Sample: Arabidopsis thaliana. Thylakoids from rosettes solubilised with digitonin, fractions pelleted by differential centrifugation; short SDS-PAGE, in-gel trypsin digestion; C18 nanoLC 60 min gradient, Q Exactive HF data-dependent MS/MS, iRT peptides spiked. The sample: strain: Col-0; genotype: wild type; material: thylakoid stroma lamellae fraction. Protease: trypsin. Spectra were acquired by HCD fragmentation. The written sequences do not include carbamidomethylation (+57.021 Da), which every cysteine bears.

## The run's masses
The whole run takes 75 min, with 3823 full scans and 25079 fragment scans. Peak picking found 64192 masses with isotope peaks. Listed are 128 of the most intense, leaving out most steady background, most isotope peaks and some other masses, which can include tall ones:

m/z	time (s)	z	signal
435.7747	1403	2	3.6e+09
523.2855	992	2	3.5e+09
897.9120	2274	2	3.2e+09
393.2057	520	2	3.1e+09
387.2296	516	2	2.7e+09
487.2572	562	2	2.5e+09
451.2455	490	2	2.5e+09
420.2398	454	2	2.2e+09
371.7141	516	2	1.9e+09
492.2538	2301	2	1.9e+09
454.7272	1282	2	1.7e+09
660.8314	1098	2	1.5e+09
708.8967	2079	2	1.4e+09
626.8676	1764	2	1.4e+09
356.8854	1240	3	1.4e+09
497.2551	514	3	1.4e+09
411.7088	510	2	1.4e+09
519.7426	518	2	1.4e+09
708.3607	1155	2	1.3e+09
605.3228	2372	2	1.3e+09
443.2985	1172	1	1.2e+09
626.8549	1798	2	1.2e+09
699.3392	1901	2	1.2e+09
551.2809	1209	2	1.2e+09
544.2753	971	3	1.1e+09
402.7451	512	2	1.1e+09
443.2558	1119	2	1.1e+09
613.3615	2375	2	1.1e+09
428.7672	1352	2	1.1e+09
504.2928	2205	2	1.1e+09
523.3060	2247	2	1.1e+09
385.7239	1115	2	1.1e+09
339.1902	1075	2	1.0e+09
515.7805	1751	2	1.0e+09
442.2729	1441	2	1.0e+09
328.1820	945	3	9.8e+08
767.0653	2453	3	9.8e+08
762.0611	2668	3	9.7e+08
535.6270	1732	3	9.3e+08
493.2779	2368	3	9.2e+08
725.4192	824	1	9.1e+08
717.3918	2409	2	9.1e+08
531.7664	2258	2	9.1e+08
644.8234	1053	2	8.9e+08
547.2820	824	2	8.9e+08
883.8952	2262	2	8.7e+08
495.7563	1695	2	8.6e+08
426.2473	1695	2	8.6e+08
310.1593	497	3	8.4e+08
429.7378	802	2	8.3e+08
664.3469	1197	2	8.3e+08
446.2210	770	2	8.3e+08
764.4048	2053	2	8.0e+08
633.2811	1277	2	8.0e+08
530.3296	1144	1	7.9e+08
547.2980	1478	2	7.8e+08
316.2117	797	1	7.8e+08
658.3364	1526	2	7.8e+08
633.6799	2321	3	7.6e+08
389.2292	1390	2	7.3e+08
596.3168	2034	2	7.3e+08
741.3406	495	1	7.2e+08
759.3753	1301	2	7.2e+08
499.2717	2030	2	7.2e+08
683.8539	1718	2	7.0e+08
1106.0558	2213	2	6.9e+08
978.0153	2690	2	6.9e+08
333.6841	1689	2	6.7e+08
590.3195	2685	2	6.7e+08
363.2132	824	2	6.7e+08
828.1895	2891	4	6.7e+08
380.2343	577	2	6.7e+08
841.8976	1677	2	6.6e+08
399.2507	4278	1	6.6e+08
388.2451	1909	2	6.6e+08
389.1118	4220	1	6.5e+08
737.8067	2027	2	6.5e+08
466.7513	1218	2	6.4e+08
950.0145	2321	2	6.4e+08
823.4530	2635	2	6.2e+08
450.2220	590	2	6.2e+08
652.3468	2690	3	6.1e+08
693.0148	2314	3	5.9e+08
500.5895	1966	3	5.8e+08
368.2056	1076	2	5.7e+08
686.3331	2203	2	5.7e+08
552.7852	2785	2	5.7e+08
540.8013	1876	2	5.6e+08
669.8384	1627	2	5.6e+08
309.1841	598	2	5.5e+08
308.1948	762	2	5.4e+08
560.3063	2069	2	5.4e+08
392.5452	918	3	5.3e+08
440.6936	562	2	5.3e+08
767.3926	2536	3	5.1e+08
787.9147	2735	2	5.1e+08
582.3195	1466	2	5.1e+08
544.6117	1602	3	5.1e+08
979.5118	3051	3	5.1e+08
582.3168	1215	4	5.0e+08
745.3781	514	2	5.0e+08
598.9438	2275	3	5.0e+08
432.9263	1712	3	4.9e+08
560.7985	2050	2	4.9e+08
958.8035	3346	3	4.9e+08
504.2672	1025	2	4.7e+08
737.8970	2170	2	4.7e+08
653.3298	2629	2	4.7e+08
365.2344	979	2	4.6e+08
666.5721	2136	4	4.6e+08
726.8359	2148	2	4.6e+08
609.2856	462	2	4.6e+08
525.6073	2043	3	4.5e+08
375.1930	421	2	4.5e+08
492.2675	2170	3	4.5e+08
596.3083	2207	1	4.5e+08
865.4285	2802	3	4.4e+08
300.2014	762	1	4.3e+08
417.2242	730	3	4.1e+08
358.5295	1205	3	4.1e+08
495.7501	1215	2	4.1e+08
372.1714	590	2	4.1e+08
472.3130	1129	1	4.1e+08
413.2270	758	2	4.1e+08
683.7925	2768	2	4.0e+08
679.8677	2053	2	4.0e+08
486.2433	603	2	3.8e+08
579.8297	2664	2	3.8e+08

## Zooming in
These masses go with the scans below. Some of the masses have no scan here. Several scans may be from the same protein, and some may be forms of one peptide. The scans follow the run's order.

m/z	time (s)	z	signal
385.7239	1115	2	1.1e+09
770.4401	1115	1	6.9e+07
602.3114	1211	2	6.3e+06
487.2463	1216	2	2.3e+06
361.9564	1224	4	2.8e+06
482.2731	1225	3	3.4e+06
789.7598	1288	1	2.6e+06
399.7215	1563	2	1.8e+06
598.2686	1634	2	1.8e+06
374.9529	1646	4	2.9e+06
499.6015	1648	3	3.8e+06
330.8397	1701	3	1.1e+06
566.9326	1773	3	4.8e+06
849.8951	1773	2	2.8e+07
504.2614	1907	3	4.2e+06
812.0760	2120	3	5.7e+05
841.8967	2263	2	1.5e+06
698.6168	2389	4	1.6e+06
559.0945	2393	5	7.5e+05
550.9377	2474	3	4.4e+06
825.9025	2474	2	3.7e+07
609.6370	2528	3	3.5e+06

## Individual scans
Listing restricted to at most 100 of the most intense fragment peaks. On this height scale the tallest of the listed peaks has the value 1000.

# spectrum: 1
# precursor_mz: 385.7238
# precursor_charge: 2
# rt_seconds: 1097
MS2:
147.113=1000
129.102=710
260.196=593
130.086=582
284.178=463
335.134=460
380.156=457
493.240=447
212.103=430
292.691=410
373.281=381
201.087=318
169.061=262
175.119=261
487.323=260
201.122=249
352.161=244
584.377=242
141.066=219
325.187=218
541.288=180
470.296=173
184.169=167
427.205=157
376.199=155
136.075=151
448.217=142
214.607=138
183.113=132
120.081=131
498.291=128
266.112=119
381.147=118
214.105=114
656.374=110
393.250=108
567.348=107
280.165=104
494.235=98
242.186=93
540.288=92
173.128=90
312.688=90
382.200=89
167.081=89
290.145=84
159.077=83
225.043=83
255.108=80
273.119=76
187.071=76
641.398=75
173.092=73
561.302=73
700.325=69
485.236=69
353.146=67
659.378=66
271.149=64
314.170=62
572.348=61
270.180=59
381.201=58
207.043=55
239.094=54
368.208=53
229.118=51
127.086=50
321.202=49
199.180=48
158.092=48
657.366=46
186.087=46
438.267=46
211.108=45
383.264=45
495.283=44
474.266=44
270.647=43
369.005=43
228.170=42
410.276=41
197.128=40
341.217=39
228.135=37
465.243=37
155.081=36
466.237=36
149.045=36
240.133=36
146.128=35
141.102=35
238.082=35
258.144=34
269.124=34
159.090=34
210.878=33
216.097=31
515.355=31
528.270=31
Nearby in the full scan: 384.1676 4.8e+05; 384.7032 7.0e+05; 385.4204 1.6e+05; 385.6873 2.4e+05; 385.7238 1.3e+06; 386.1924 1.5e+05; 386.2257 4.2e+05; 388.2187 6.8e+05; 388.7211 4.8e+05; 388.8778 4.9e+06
Peak labels:
127.086 → int. GP-CO
129.102 → y1-H2O
130.086 → y1-NH3
147.113 → y1
155.081 → int. GP
159.077 → a2
169.061 → b2-H2O
187.071 → b2
212.103 → int. PN
228.135 → int. NL
242.186 → y2-H2O
260.196 → y2
266.112 → b3-H2O
269.124 → int. GPN
284.178 → y5-NH3 2+
292.691 → y5 2+
312.688 → y6-NH3 2+
321.202 → y6 2+
325.187 → int. PNL
341.217 → int. NLL
373.281 → y3
380.156 → b4-H2O
438.267 → int. PNLL
470.296 → y4-NH3
487.323 → y4
493.240 → b5-H2O
567.348 → y5-NH3
584.377 → y5
641.398 → y6
Sequence: EGPNLLK
Assignment confidence: 0.99
Competing matches: none found
From: Photosystem I reaction center subunit II-1, chloroplastic (psaD1, Q9S7H1) (or a close relative)

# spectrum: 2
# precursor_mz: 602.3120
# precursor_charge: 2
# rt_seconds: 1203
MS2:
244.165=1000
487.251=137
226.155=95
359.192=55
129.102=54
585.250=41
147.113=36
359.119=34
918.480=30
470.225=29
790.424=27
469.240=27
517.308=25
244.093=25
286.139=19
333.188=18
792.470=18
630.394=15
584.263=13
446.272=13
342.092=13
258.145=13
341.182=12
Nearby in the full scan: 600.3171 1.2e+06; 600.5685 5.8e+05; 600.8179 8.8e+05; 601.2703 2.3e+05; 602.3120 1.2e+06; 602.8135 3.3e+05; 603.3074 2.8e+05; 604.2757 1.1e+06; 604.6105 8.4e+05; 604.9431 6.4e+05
Peak labels:
129.102 → a1
258.145 → a2
286.139 → b2
333.188 → y3
446.272 → y4
517.308 → y5
630.394 → y6
790.424 → y7
918.480 → y8
Sequence: K(fo)EQCLALGTR
Assignment confidence: 0.20
Competing matches: (fo)-KEQCLALGTR (0.05)
Localization is not certain.
From: Photosystem I reaction center subunit II-1, chloroplastic (psaD1, Q9S7H1) (or a close relative), if the peptide is right

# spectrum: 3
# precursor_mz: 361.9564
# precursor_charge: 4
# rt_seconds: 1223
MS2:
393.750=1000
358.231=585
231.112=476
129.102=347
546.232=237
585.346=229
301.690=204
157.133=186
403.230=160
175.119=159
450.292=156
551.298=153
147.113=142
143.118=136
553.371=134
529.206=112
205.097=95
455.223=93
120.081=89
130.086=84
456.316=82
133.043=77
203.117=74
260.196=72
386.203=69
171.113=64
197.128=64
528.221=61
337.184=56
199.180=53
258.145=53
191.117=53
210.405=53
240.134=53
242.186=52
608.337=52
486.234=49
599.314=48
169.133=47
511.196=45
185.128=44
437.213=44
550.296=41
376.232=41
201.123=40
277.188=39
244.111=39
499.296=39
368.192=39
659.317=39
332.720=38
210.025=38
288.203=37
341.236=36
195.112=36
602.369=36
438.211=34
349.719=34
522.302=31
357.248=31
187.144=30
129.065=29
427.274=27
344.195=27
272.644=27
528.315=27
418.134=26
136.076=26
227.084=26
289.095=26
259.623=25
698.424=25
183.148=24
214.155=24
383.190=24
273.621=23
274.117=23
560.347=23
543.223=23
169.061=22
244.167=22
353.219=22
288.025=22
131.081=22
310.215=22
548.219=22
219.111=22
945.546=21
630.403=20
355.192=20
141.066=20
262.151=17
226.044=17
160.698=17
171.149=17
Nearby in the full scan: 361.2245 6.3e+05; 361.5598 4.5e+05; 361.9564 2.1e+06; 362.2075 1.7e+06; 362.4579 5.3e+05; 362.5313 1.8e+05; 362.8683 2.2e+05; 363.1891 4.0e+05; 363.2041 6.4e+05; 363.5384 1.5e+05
Peak labels:
133.043 → imm(C(cam))
143.118 → int. LG-CO
157.133 → int. LA-CO
171.113 → int. LG
175.119 → y1
185.128 → int. LA
240.134 → b2-H2O
258.145 → b2
273.621 → b4 2+
288.203 → y2
289.095 → int. QC
301.690 → y5 2+
349.719 → y6-NH3 2+
358.231 → y6 2+
368.192 → b3-H2O
386.203 → b3
393.750 → y7 2+
427.274 → y3-NH3
450.292 → y8 2+
528.221 → b4-H2O
529.206 → b4-NH3
546.232 → b4
585.346 → y5-NH3
602.369 → y5
659.317 → b5
698.424 → y6-NH3
Sequence: KEQCLALGTRLR
Assignment confidence: 0.99
Competing matches: none found
From: Photosystem I reaction center subunit II-1, chloroplastic (psaD1, Q9S7H1) (or a close relative)

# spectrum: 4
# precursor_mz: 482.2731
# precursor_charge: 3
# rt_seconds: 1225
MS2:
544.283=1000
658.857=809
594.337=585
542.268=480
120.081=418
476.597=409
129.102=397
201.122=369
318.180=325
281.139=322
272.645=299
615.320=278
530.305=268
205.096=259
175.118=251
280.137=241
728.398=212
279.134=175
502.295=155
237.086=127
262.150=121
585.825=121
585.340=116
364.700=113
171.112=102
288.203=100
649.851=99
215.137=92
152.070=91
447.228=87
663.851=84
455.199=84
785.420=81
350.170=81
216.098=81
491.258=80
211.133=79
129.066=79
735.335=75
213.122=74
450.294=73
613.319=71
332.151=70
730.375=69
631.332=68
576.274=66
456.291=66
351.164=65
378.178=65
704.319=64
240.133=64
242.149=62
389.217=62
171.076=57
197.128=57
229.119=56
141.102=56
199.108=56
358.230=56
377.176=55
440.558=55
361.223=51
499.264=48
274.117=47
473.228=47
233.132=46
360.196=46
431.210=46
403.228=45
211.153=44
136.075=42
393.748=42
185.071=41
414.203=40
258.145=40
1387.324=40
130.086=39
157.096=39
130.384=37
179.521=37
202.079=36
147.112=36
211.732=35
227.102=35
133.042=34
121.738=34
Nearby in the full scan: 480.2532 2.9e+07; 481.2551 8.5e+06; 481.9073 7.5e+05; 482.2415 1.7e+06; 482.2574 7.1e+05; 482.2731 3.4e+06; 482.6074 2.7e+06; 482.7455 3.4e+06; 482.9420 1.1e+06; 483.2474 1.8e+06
Same neutral mass as scan 3, in a different charge state and at about the same time. The peaks in common include scan 3's b2, y1, y2, y6 2+, y7 2+ and y8 2+.
Peak labels:
133.042 → imm(C(cam))
175.118 → y1
240.133 → b2-H2O
242.149 → int. ALG
258.145 → b2
288.203 → y2
358.230 → y6 2+
393.748 → y7 2+
450.294 → y8 2+
476.597 → prec-NH3 3+
530.305 → y9 2+
585.340 → y5-NH3
585.825 → y10-NH3 2+
594.337 → y10 2+
649.851 → y11-H2O 2+
658.857 → y11 2+
Sequence: KEQCLALGTRLR
Assignment confidence: 0.99
Competing matches: none found
From: Photosystem I reaction center subunit II-1, chloroplastic (psaD1, Q9S7H1) (or a close relative)

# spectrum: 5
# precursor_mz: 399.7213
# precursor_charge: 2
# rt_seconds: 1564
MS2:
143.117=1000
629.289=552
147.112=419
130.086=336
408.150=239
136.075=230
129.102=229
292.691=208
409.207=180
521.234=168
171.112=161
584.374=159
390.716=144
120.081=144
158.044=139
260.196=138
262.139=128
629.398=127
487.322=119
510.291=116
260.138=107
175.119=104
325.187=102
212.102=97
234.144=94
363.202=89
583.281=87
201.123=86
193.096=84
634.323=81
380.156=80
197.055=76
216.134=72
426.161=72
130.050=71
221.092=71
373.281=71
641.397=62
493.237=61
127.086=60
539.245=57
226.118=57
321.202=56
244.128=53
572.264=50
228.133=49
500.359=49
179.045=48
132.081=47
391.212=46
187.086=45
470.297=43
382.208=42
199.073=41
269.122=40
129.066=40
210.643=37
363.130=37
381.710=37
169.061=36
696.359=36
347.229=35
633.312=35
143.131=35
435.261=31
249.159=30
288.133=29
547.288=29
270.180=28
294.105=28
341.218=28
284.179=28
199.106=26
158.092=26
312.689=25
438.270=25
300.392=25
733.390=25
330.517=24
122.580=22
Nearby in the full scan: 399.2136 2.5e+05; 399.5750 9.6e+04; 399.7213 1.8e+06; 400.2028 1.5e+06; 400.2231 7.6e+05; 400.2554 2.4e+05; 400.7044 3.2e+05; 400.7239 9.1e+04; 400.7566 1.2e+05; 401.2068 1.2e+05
Relative to scan 1, this peptide measures about 28.00 Da heavier. Recurring here: that scan's y1, y2, y3, y4, y5, y5 2+, y6 and y6 2+.
Peak labels:
129.102 → y1-H2O
130.050 → a1
130.086 → y1-NH3
147.112 → y1
158.044 → b1
197.055 → b2-H2O
260.196 → y2
269.122 → int. GPN
284.179 → y5-NH3 2+
292.691 → y5 2+
294.105 → b3-H2O
312.689 → y6-NH3 2+
321.202 → y6 2+
325.187 → int. PNL
341.218 → int. NLL
373.281 → y3
382.208 → int. GPNL
390.716 → prec-H2O 2+
408.150 → b4-H2O
426.161 → b4
438.270 → int. PNLL
470.297 → y4-NH3
487.322 → y4
521.234 → b5-H2O
539.245 → b5
584.374 → y5
634.323 → b6-H2O
641.397 → y6
Sequence: (fo)-EGPNLLK
Assignment confidence: 0.80
Competing matches: none found
From: Photosystem I reaction center subunit II-1, chloroplastic (psaD1, Q9S7H1) (or a close relative), if the peptide is right

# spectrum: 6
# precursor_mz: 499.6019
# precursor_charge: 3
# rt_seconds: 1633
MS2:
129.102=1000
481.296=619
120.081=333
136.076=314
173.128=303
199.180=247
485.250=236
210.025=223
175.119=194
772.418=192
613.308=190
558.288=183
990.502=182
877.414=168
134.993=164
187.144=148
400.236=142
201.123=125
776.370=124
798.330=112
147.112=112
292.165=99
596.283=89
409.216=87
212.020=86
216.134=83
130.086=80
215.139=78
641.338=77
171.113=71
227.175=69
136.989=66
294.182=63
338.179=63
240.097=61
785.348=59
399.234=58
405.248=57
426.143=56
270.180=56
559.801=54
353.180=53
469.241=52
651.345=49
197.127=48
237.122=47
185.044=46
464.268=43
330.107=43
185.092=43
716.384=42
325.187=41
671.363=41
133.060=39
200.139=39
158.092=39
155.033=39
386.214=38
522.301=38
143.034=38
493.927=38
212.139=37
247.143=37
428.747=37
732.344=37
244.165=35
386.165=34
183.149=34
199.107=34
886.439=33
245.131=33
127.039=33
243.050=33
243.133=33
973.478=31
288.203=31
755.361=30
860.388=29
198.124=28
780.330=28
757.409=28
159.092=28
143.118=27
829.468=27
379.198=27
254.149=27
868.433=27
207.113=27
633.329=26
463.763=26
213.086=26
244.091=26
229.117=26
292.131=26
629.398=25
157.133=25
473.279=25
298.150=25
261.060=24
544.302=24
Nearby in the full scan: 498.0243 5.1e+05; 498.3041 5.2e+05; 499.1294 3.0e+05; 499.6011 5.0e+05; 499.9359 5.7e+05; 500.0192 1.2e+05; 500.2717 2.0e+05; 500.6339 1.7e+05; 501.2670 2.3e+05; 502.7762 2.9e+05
Peak labels:
120.081 → imm(F)
136.076 → imm(Y)
158.092 → y1-NH3
175.119 → y1
198.124 → b2-H2O
199.107 → b2-NH3
216.134 → b2
254.149 → b4 2+
338.179 → y2
379.198 → b3
405.248 → int. YKI
485.250 → y3
493.927 → prec-NH3 3+
559.801 → y8 2+
596.283 → y4-NH3
613.308 → y4
641.338 → y9 2+
776.370 → y5
860.388 → y6-NH3
877.414 → y6
973.478 → y7-NH3
990.502 → y7
Sequence: SKYKITYQFYR
Assignment confidence: 0.99
Competing matches: none found
From: Photosystem I reaction center subunit II-1, chloroplastic (psaD1, Q9S7H1) (or a close relative)

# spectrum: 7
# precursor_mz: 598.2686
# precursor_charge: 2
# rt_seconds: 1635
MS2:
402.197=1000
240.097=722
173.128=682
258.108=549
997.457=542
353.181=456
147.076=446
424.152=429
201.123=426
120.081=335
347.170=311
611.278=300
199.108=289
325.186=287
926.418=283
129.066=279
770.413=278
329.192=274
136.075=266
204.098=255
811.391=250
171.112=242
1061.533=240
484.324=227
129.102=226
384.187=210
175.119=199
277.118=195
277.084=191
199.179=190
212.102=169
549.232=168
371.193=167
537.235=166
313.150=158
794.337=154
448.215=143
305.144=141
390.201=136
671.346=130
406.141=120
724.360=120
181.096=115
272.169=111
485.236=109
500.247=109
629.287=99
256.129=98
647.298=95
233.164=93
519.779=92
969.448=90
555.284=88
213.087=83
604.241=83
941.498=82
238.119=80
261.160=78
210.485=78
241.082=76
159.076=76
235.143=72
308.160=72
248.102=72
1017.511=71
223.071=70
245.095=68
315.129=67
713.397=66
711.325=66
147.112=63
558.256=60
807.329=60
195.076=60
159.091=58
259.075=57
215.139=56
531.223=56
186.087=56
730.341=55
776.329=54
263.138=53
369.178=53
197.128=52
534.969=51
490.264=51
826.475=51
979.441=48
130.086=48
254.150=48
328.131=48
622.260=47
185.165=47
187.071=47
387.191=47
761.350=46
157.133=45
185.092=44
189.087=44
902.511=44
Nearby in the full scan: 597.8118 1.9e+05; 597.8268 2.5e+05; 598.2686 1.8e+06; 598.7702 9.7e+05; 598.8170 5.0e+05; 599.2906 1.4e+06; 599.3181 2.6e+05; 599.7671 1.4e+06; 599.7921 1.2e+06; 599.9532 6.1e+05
Peak labels:
120.081 → imm(F)
129.066 → y2-H2O
147.076 → y2
186.087 → y3-H2O
204.098 → y3
238.119 → int. PTG-H2O
240.097 → b2-H2O
241.082 → b2-NH3
256.129 → int. PTG
258.108 → b2
305.144 → y4
313.150 → int. PTGG
353.181 → b3-H2O
371.193 → b3
384.187 → y5-H2O
390.201 → int. IFE
402.197 → y5
406.141 → int. FEM(ox)-H2O
424.152 → int. FEM(ox)
485.236 → y6-CH4SO
500.247 → b4-H2O
531.223 → y6-H2O
537.235 → int. IFEM(ox)
549.232 → y6
629.287 → b5-H2O
647.298 → b5
730.341 → b6-CH4SO
761.350 → y8-CH4SO
776.329 → b6-H2O
794.337 → b6
807.329 → y8-H2O
Sequence: EQIFEM(ox)PTGGA
Assignment confidence: 0.99
Competing matches: none found
From: Photosystem I reaction center subunit II-1, chloroplastic (psaD1, Q9S7H1) (or a close relative)

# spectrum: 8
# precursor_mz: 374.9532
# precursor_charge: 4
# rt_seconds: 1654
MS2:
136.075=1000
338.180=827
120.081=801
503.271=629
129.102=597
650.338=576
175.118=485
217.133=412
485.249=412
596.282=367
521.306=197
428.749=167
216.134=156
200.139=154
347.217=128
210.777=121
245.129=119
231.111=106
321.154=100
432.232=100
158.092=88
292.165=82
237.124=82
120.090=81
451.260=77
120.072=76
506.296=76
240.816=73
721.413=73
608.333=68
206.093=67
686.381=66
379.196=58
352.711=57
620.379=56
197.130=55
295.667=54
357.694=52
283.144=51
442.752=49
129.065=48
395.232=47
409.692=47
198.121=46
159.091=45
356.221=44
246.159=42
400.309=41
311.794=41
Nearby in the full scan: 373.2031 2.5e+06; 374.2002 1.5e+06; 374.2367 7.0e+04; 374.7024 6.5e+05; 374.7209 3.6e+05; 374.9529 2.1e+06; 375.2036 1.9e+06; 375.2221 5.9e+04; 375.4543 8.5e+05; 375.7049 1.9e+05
The same neutral mass as scan 6, in a different charge state and at about the same time. Shared peaks include that scan's b2, b3, y1, y2 and y3.
Peak labels:
120.081 → imm(F)
136.075 → imm(Y)
158.092 → y1-NH3
175.118 → y1
198.121 → b2-H2O
216.134 → b2
292.165 → int. KY
321.154 → y2-NH3
338.180 → y2
379.196 → b3
442.752 → b7 2+
485.249 → y3
506.296 → int. YKIT
596.282 → y4-NH3
620.379 → b5
721.413 → b6
Sequence: SKYKITYQFYR
Assignment confidence: 0.99
Competing matches: none found
From: Photosystem I reaction center subunit II-1, chloroplastic (psaD1, Q9S7H1) (or a close relative)

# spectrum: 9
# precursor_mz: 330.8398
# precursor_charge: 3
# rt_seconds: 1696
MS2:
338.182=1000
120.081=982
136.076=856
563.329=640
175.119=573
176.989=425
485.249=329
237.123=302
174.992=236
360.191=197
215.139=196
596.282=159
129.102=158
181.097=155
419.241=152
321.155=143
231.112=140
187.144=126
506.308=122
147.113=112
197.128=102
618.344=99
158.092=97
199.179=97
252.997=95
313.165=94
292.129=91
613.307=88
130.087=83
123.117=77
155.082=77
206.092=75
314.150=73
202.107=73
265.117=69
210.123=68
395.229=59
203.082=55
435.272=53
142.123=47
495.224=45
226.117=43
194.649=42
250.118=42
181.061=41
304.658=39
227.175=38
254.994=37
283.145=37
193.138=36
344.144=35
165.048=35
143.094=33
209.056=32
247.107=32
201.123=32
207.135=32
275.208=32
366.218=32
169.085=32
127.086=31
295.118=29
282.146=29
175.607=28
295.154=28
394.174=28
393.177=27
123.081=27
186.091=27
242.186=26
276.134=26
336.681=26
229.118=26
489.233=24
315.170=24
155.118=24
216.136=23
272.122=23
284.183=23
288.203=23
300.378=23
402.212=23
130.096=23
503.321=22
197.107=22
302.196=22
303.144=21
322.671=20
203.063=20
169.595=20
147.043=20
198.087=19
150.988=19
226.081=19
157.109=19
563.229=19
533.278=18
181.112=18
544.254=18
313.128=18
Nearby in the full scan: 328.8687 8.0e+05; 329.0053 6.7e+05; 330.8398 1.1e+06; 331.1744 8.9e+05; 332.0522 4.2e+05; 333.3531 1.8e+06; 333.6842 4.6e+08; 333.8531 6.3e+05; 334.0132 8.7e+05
Compared with scan 8, this peptide measures about 506.29 Da lighter. Shared peaks include that scan's y1, y2 and y3.
Peak labels:
120.081 → imm(F)
136.076 → imm(Y)
157.109 → y1-H2O
158.092 → y1-NH3
169.595 → y2 2+
175.119 → y1
187.144 → a2
197.128 → b2-H2O
215.139 → b2
237.123 → int. TY-CO
247.107 → int. TY-H2O
265.117 → int. TY
276.134 → int. QF
292.129 → int. YQ
321.155 → y2-NH3
338.182 → y2
360.191 → b3-H2O
393.177 → int. TYQ
485.249 → y3
489.233 → b4-NH3
596.282 → y4-NH3
613.307 → y4
Sequence: ITYQFYR
Assignment confidence: 0.95
Competing matches: none found
From: Photosystem I reaction center subunit II-1, chloroplastic (psaD1, Q9S7H1) (or a close relative)

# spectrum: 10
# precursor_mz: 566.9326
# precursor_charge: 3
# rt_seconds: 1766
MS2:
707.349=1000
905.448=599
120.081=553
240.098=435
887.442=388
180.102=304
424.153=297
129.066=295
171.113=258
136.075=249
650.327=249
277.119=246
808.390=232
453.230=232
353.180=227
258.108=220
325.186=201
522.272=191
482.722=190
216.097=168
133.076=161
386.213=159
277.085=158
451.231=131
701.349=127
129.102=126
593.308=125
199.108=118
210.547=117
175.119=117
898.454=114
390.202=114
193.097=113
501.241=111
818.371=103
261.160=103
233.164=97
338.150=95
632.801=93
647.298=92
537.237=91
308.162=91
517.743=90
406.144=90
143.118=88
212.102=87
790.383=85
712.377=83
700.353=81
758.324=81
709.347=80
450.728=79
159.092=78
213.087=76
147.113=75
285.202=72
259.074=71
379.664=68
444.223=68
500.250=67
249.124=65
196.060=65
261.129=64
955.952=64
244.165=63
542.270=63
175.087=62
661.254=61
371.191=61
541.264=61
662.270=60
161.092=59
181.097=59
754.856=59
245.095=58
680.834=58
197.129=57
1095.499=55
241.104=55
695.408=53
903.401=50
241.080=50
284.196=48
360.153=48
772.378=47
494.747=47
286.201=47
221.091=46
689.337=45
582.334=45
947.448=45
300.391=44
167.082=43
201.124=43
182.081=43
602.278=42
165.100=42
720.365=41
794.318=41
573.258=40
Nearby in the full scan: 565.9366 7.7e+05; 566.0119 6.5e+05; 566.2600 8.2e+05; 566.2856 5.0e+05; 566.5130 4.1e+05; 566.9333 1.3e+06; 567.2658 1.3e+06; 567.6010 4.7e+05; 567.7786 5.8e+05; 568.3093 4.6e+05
Relative to scan 7, the neutral mass is about 503.25 Da heavier. Recurring here: scan 7's b2, b3 and b5. Shifted by that mass: that scan's y2 to 650.327 (y6 here), y3 to 707.349 (y7 here), y4 to 808.390 (y8 here), y5 to 905.448 (y9 here).
Peak labels:
120.081 → imm(F)
129.066 → int. GA
171.113 → int. PT-CO
175.119 → y1
181.097 → int. PT-H2O
199.108 → int. PT
216.097 → int. TGG
233.164 → int. IF-CO
240.098 → b2-H2O
241.080 → b2-NH3
245.095 → int. M(ox)P
249.124 → int. FE-CO
258.108 → b2
259.074 → int. EM(ox)-H2O
261.160 → int. IF
277.085 → int. EM(ox)
277.119 → int. FE
338.150 → y2
353.180 → b3-H2O
371.191 → b3
390.202 → int. IFE
406.144 → int. FEM(ox)-H2O
424.153 → int. FEM(ox)
444.223 → y9-H2O 2+
451.231 → y3
453.230 → y9 2+
500.250 → b4-H2O
501.241 → b4-NH3
517.743 → y10-H2O 2+
522.272 → y4
537.237 → int. IFEM(ox)
593.308 → y5
647.298 → b5
650.327 → y6
707.349 → y7
790.383 → y8-H2O
808.390 → y8
887.442 → y9-H2O
905.448 → y9
Sequence: EQIFEM(ox)PTGGAAIM(diox)R
Assignment confidence: 0.90
Competing matches: none found
From: Photosystem I reaction center subunit II-1, chloroplastic (psaD1, Q9S7H1) (or a close relative)

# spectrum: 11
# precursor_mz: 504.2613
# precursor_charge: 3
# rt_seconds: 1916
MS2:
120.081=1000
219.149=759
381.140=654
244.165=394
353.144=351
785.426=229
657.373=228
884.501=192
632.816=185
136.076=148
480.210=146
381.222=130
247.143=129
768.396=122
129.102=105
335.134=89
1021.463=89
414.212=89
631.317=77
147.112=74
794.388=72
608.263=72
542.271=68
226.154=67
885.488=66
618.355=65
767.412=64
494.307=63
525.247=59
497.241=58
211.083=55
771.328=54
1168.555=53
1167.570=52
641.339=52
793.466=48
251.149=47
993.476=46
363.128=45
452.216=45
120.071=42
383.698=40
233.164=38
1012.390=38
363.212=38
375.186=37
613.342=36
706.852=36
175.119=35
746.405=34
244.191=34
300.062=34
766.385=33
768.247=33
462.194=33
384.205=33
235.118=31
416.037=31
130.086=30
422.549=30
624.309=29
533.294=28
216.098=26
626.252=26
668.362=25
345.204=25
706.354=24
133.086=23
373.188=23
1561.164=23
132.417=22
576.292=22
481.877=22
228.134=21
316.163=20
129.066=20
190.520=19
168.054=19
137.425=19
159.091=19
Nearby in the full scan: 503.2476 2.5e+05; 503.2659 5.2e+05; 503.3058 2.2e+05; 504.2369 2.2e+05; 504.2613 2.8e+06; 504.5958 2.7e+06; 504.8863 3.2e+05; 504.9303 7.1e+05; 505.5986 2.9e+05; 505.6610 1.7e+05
Peak labels:
120.081 → imm(F)
129.102 → y1-H2O
130.086 → y1-NH3
136.076 → imm(Y)
147.112 → y1
219.149 → a2
226.154 → y2-H2O
228.134 → int. VQ
235.118 → int. HP
244.165 → y2
247.143 → b2
251.149 → int. LH
363.212 → y3-H2O
381.140 → int. PN(-nh3)GE
381.222 → y3
414.212 → int. YLH
480.210 → int. PN(-nh3)GEV
494.307 → y4
542.271 → int. QYLH
608.263 → int. PN(-nh3)GEVQ
624.309 → y11-NH3 2+
632.816 → y11 2+
657.373 → y5
706.354 → y12 2+
706.852 → y12 2+ isotope
768.396 → y6-NH3
785.426 → y6
884.501 → y7
1167.570 → y10
Sequence: VFPN(-nh3)GEVQYLHPK
Assignment confidence: 0.70
Competing matches: none found
From: Photosystem I reaction center subunit II-1, chloroplastic (psaD1, Q9S7H1) (or a close relative), if the peptide is right

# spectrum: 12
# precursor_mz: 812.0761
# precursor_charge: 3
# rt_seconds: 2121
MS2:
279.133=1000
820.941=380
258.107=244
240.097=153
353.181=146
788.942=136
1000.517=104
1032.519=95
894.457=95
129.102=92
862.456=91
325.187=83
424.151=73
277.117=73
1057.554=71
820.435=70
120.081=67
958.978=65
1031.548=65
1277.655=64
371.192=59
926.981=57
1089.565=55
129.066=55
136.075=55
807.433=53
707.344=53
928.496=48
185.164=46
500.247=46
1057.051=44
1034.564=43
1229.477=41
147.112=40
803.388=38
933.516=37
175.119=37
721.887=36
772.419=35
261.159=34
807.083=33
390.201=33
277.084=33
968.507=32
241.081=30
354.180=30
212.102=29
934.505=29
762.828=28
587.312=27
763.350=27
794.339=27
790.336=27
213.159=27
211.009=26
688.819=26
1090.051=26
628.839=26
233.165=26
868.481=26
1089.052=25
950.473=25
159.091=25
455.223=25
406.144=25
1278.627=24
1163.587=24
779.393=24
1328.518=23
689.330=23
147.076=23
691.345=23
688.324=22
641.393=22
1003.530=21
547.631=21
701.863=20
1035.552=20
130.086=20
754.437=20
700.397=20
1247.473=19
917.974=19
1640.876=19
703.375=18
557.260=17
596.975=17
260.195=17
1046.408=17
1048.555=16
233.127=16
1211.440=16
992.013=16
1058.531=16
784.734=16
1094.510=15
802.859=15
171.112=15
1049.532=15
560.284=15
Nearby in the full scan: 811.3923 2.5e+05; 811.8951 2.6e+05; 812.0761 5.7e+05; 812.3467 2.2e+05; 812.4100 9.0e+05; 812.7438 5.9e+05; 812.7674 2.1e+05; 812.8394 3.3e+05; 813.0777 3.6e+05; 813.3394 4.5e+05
Against scan 7, this peptide measures about 1238.68 Da heavier. The peaks in common include that scan's b2, b3 and b6. Shifted by that mass: that scan's y5 to 1640.876 (y16 here).
Peak labels:
120.081 → imm(F)
129.102 → y1-H2O
130.086 → y1-NH3
147.112 → y1
240.097 → b2-H2O
241.081 → b2-NH3
258.107 → b2
260.195 → y2
325.187 → int. PNL
353.181 → b3-H2O
371.192 → b3
390.201 → int. IFE
406.144 → int. FEM(ox)-H2O
424.151 → int. FEM(ox)
455.223 → int. PTGGAA
500.247 → b4-H2O
641.393 → y6
721.887 → y14 2+
772.419 → y15 2+
788.942 → y16-CH4SO 2+
794.339 → b6
820.941 → y16 2+
862.456 → y17-CH4SO 2+
894.457 → y17 2+
926.981 → y18-CH4SO 2+
950.473 → y18-NH3 2+
958.978 → y18 2+
1000.517 → y19-CH4SO 2+
1032.519 → y19 2+
1057.051 → y20-CH4SO 2+
1057.554 → y20-CH4SO 2+ isotope
1089.052 → y20 2+
1640.876 → y16
Sequence: EQIFEM(ox)PTGGAAIM(ox)REGPNLLK
Assignment confidence: 0.90
Competing matches: none found
From: Photosystem I reaction center subunit II-1, chloroplastic (psaD1, Q9S7H1) (or a close relative)

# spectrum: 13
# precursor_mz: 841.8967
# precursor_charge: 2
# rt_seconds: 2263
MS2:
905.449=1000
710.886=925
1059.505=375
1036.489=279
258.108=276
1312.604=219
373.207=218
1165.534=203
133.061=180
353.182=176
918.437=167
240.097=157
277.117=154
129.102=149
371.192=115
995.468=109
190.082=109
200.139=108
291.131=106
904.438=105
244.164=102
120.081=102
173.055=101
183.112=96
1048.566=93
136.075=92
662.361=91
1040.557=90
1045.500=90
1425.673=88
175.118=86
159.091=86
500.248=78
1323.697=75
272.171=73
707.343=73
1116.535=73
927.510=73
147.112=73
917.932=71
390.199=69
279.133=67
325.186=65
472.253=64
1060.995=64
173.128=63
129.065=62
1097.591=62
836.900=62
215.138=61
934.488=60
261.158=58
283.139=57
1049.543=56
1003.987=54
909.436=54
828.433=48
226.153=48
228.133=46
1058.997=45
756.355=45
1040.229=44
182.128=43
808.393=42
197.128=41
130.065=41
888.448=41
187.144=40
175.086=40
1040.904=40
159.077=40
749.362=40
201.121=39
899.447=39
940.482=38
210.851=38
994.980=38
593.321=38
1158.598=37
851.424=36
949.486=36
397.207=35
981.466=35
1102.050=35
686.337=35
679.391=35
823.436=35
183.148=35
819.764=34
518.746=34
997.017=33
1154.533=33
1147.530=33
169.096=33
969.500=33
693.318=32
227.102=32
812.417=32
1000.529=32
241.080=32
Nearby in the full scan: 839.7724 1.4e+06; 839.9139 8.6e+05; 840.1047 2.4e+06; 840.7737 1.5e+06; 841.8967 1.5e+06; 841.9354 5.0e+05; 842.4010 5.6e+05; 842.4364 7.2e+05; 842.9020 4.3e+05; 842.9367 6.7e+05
Relative to scan 10, the neutral mass is about 16.00 Da lighter. Recurring here: that scan's b2, b3, y1, y7, y8 and y9.
Peak labels:
120.081 → imm(F)
175.118 → y1
240.097 → b2-H2O
241.080 → b2-NH3
258.108 → b2
353.182 → b3-H2O
371.192 → b3
390.199 → int. IFE
500.248 → b4-H2O
518.746 → y10 2+
707.343 → y7
808.393 → y8
905.449 → y9
1036.489 → y10
1147.530 → y11-H2O
1165.534 → y11
1312.604 → y12
1425.673 → y13
Sequence: EQIFEMPTGGAAIM(diox)R
Assignment confidence: 0.85
Competing matches: none found
From: Photosystem I reaction center subunit II-1, chloroplastic (psaD1, Q9S7H1) (or a close relative)

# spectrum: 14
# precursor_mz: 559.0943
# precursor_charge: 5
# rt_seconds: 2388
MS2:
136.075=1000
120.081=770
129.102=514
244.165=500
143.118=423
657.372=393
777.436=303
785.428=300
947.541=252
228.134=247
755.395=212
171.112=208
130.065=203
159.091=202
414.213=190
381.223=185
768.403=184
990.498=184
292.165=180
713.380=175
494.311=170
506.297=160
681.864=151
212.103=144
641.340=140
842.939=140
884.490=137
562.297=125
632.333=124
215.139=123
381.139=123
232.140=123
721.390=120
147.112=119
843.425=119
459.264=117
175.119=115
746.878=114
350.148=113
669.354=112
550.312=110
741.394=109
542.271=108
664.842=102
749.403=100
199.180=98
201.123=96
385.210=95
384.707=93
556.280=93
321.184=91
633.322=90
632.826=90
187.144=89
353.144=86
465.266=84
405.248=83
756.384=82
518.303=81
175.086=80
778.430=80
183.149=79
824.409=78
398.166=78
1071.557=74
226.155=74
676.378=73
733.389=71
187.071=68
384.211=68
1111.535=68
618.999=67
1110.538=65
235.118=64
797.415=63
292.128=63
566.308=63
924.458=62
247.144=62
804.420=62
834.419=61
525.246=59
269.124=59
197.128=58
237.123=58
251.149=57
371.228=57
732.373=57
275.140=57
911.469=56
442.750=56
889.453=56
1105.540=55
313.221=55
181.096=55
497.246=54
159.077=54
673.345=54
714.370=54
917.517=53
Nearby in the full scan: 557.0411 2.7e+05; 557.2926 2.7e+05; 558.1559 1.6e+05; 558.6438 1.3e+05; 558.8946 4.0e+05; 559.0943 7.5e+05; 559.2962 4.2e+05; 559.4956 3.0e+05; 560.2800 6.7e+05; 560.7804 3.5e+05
Peak labels:
120.081 → imm(F)
129.102 → y1-H2O
136.075 → imm(Y)
147.112 → y1
159.077 → int. GE-CO
187.071 → int. GE
187.144 → int. IT-CO
197.128 → int. IT-H2O
212.103 → int. PN
215.139 → int. IT
226.155 → y2-H2O
228.134 → int. VQ
235.118 → int. HP
244.165 → y2
247.144 → int. VF
251.149 → int. LH
269.124 → int. PNG
275.140 → b2-NH3
292.128 → int. YQ
292.165 → b2
381.223 → y3
384.707 → y6-NH3 2+
385.210 → y6-NH3 2+ isotope
398.166 → int. PNGE
405.248 → b3
414.213 → int. YLH
442.750 → y7 2+
494.311 → y4
506.297 → b4
542.271 → int. QYLH
566.308 → int. FYRV
632.333 → b9 2+
632.826 → y11-NH3 2+
633.322 → y11-NH3 2+ isotope
641.340 → y11 2+
657.372 → y5
669.354 → b5
673.345 → b10-NH3 2+
681.864 → b10 2+
746.878 → b11-NH3 2+
755.395 → b11 2+
768.403 → y6-NH3
785.428 → y6
797.415 → b6
884.490 → y7
889.453 → b14 2+
Sequence: YKITYQFYRVFPNGEVQYLHPK isolated at M+1
Assignment confidence: 0.99
Competing matches: none found
From: Photosystem I reaction center subunit II-1, chloroplastic (psaD1, Q9S7H1) (or a close relative)

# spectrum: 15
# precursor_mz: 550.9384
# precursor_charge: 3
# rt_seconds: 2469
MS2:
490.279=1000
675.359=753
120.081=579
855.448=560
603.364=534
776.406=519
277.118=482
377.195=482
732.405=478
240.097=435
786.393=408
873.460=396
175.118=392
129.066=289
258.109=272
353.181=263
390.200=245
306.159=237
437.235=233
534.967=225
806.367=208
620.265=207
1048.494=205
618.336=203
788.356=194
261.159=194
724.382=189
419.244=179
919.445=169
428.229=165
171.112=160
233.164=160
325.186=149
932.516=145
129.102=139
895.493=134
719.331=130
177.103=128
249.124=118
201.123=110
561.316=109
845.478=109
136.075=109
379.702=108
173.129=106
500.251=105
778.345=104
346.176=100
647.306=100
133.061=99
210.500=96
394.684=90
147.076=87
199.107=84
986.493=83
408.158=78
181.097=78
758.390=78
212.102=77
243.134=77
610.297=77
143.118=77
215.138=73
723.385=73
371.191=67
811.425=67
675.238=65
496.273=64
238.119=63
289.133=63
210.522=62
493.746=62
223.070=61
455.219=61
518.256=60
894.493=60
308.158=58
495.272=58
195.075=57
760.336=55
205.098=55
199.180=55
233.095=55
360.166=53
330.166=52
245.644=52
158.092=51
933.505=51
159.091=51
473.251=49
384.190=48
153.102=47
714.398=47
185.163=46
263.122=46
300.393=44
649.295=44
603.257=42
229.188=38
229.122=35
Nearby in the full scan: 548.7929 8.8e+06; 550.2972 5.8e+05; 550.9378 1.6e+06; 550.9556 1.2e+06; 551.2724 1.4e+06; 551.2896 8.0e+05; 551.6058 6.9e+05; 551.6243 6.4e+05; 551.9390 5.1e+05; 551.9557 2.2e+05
Relative to scan 13, this peptide measures about 31.99 Da lighter. The peaks in common include scan 13's b2, b3 and y1. Shifted by that mass: scan 13's y7 to 675.359, y8 to 776.406, y9 to 873.460.
Peak labels:
120.081 → imm(F)
129.066 → int. GA
158.092 → y1-NH3
171.112 → int. PT-CO
175.118 → y1
181.097 → int. PT-H2O
199.107 → int. PT
233.164 → int. IF-CO
240.097 → b2-H2O
245.644 → y4 2+
249.124 → int. FE-CO
258.109 → b2
261.159 → int. IF
277.118 → int. FE
289.133 → y2-NH3
306.159 → y2
353.181 → b3-H2O
371.191 → b3
379.702 → y8-H2O 2+
384.190 → int. PTGGA
390.200 → int. IFE
408.158 → int. FEM
419.244 → y3
428.229 → y9-H2O 2+
437.235 → y9 2+
473.251 → y4-NH3
490.279 → y4
493.746 → y10-H2O 2+
500.251 → b4-H2O
518.256 → b4
561.316 → y5
618.336 → y6
647.306 → b5
675.359 → y7
758.390 → y8-H2O
760.336 → b6-H2O
776.406 → y8
778.345 → b6
855.448 → y9-H2O
873.460 → y9
986.493 → y10-H2O
Sequence: EQIFEMPTGGAAIMR
Assignment confidence: 0.99
Competing matches: none found
From: Photosystem I reaction center subunit II-1, chloroplastic (psaD1, Q9S7H1) (or a close relative)

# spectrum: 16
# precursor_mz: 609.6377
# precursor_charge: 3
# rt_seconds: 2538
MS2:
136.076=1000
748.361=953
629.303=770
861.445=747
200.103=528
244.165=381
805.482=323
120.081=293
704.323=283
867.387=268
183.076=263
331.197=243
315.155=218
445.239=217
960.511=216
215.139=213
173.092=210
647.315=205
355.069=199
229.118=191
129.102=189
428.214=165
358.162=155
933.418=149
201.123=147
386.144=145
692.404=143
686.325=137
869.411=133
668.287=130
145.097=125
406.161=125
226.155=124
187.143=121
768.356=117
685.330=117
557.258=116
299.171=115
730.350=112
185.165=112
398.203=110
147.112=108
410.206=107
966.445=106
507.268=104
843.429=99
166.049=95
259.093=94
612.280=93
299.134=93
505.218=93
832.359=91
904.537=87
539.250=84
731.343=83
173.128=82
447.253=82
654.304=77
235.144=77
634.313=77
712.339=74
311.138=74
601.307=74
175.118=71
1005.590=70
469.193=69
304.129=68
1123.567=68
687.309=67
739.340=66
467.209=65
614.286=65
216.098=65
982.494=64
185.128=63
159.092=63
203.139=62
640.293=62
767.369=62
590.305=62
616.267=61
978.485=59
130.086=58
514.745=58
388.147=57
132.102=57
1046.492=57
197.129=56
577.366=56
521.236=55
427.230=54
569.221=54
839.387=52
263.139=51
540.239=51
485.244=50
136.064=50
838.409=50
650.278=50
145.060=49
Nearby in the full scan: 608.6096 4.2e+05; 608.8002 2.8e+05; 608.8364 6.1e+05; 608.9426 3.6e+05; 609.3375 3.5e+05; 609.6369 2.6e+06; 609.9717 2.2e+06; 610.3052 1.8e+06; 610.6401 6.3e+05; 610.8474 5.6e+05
Peak labels:
120.081 → imm(F)
129.102 → y1-H2O
130.086 → y1-NH3
136.076 → imm(Y)
147.112 → y1
159.092 → imm(W)
183.076 → b2-NH3
187.143 → int. IT-CO
197.129 → int. IT-H2O
200.103 → b2
201.123 → int. VE-CO
215.139 → int. IT
226.155 → y2-H2O
229.118 → int. VE
235.144 → int. YV-CO
244.165 → y2
259.093 → int. EE
263.139 → int. YV
299.134 → int. NSP
299.171 → b3
304.129 → int. TW(ox)
311.138 → int. FY
315.155 → y5-H2O 2+
331.197 → y3
358.162 → int. VEE
388.147 → int. EEF-H2O
406.161 → int. EEF
410.206 → b4-H2O
427.230 → y4-H2O
428.214 → b4
445.239 → y4
539.250 → b5-H2O
557.258 → b5
569.221 → int. EEFY
629.303 → y5-H2O
647.315 → y5
704.323 → b6
730.350 → y6-H2O
748.361 → y6
839.387 → a7
843.429 → y7-H2O
861.445 → y7
867.387 → b7
960.511 → y8
1123.567 → y9
Sequence: AQVEEFYVITW(ox)NSPK
Assignment confidence: 0.90
Competing matches: none found
From: Photosystem I reaction center subunit II-1, chloroplastic (psaD1, Q9S7H1) (or a close relative)

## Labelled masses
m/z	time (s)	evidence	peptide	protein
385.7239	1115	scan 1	EGPNLLK	psaD1 (or a close relative)
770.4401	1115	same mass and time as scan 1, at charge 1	EGPNLLK	psaD1 (or a close relative)
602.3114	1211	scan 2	K(fo)EQCLALGTR (only a guess)	psaD1 (or a close relative), if the peptide is right
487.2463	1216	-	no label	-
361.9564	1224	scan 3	KEQCLALGTRLR	psaD1 (or a close relative)
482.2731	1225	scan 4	KEQCLALGTRLR	psaD1 (or a close relative)
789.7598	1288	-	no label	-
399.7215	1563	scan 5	(fo)-EGPNLLK (uncertain)	psaD1 (or a close relative), if the peptide is right
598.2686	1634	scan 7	EQIFEM(ox)PTGGA	psaD1 (or a close relative)
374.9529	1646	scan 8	SKYKITYQFYR	psaD1 (or a close relative)
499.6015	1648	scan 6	SKYKITYQFYR	psaD1 (or a close relative)
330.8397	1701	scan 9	ITYQFYR	psaD1 (or a close relative)
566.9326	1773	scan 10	EQIFEM(ox)PTGGAAIM(diox)R	psaD1 (or a close relative)
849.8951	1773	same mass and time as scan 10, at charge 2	EQIFEM(ox)PTGGAAIM(diox)R	psaD1 (or a close relative)
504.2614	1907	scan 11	VFPN(-nh3)GEVQYLHPK (uncertain)	psaD1 (or a close relative), if the peptide is right
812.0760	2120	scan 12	EQIFEM(ox)PTGGAAIM(ox)REGPNLLK	psaD1 (or a close relative)
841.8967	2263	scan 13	EQIFEMPTGGAAIM(diox)R	psaD1 (or a close relative)
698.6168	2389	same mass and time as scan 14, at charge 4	YKITYQFYRVFPNGEVQYLHPK isolated at M+1	psaD1 (or a close relative)
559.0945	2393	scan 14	YKITYQFYRVFPNGEVQYLHPK isolated at M+1	psaD1 (or a close relative)
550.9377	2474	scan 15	EQIFEMPTGGAAIMR	psaD1 (or a close relative)
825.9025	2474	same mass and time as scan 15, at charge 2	EQIFEMPTGGAAIMR	psaD1 (or a close relative)
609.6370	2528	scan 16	AQVEEFYVITW(ox)NSPK	psaD1 (or a close relative)

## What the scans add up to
- Scans 1, 3, 4, 6, 7, 8, 9, 10, 12, 13, 14, 15 and 16: 9 peptides of Photosystem I reaction center subunit II-1, chloroplastic (psaD1, Q9S7H1). These scans cover residues 92-128 and 132-167 of its 208 residues. Each could also come from a close relative. Scans 2, 5 and 11 may belong here too.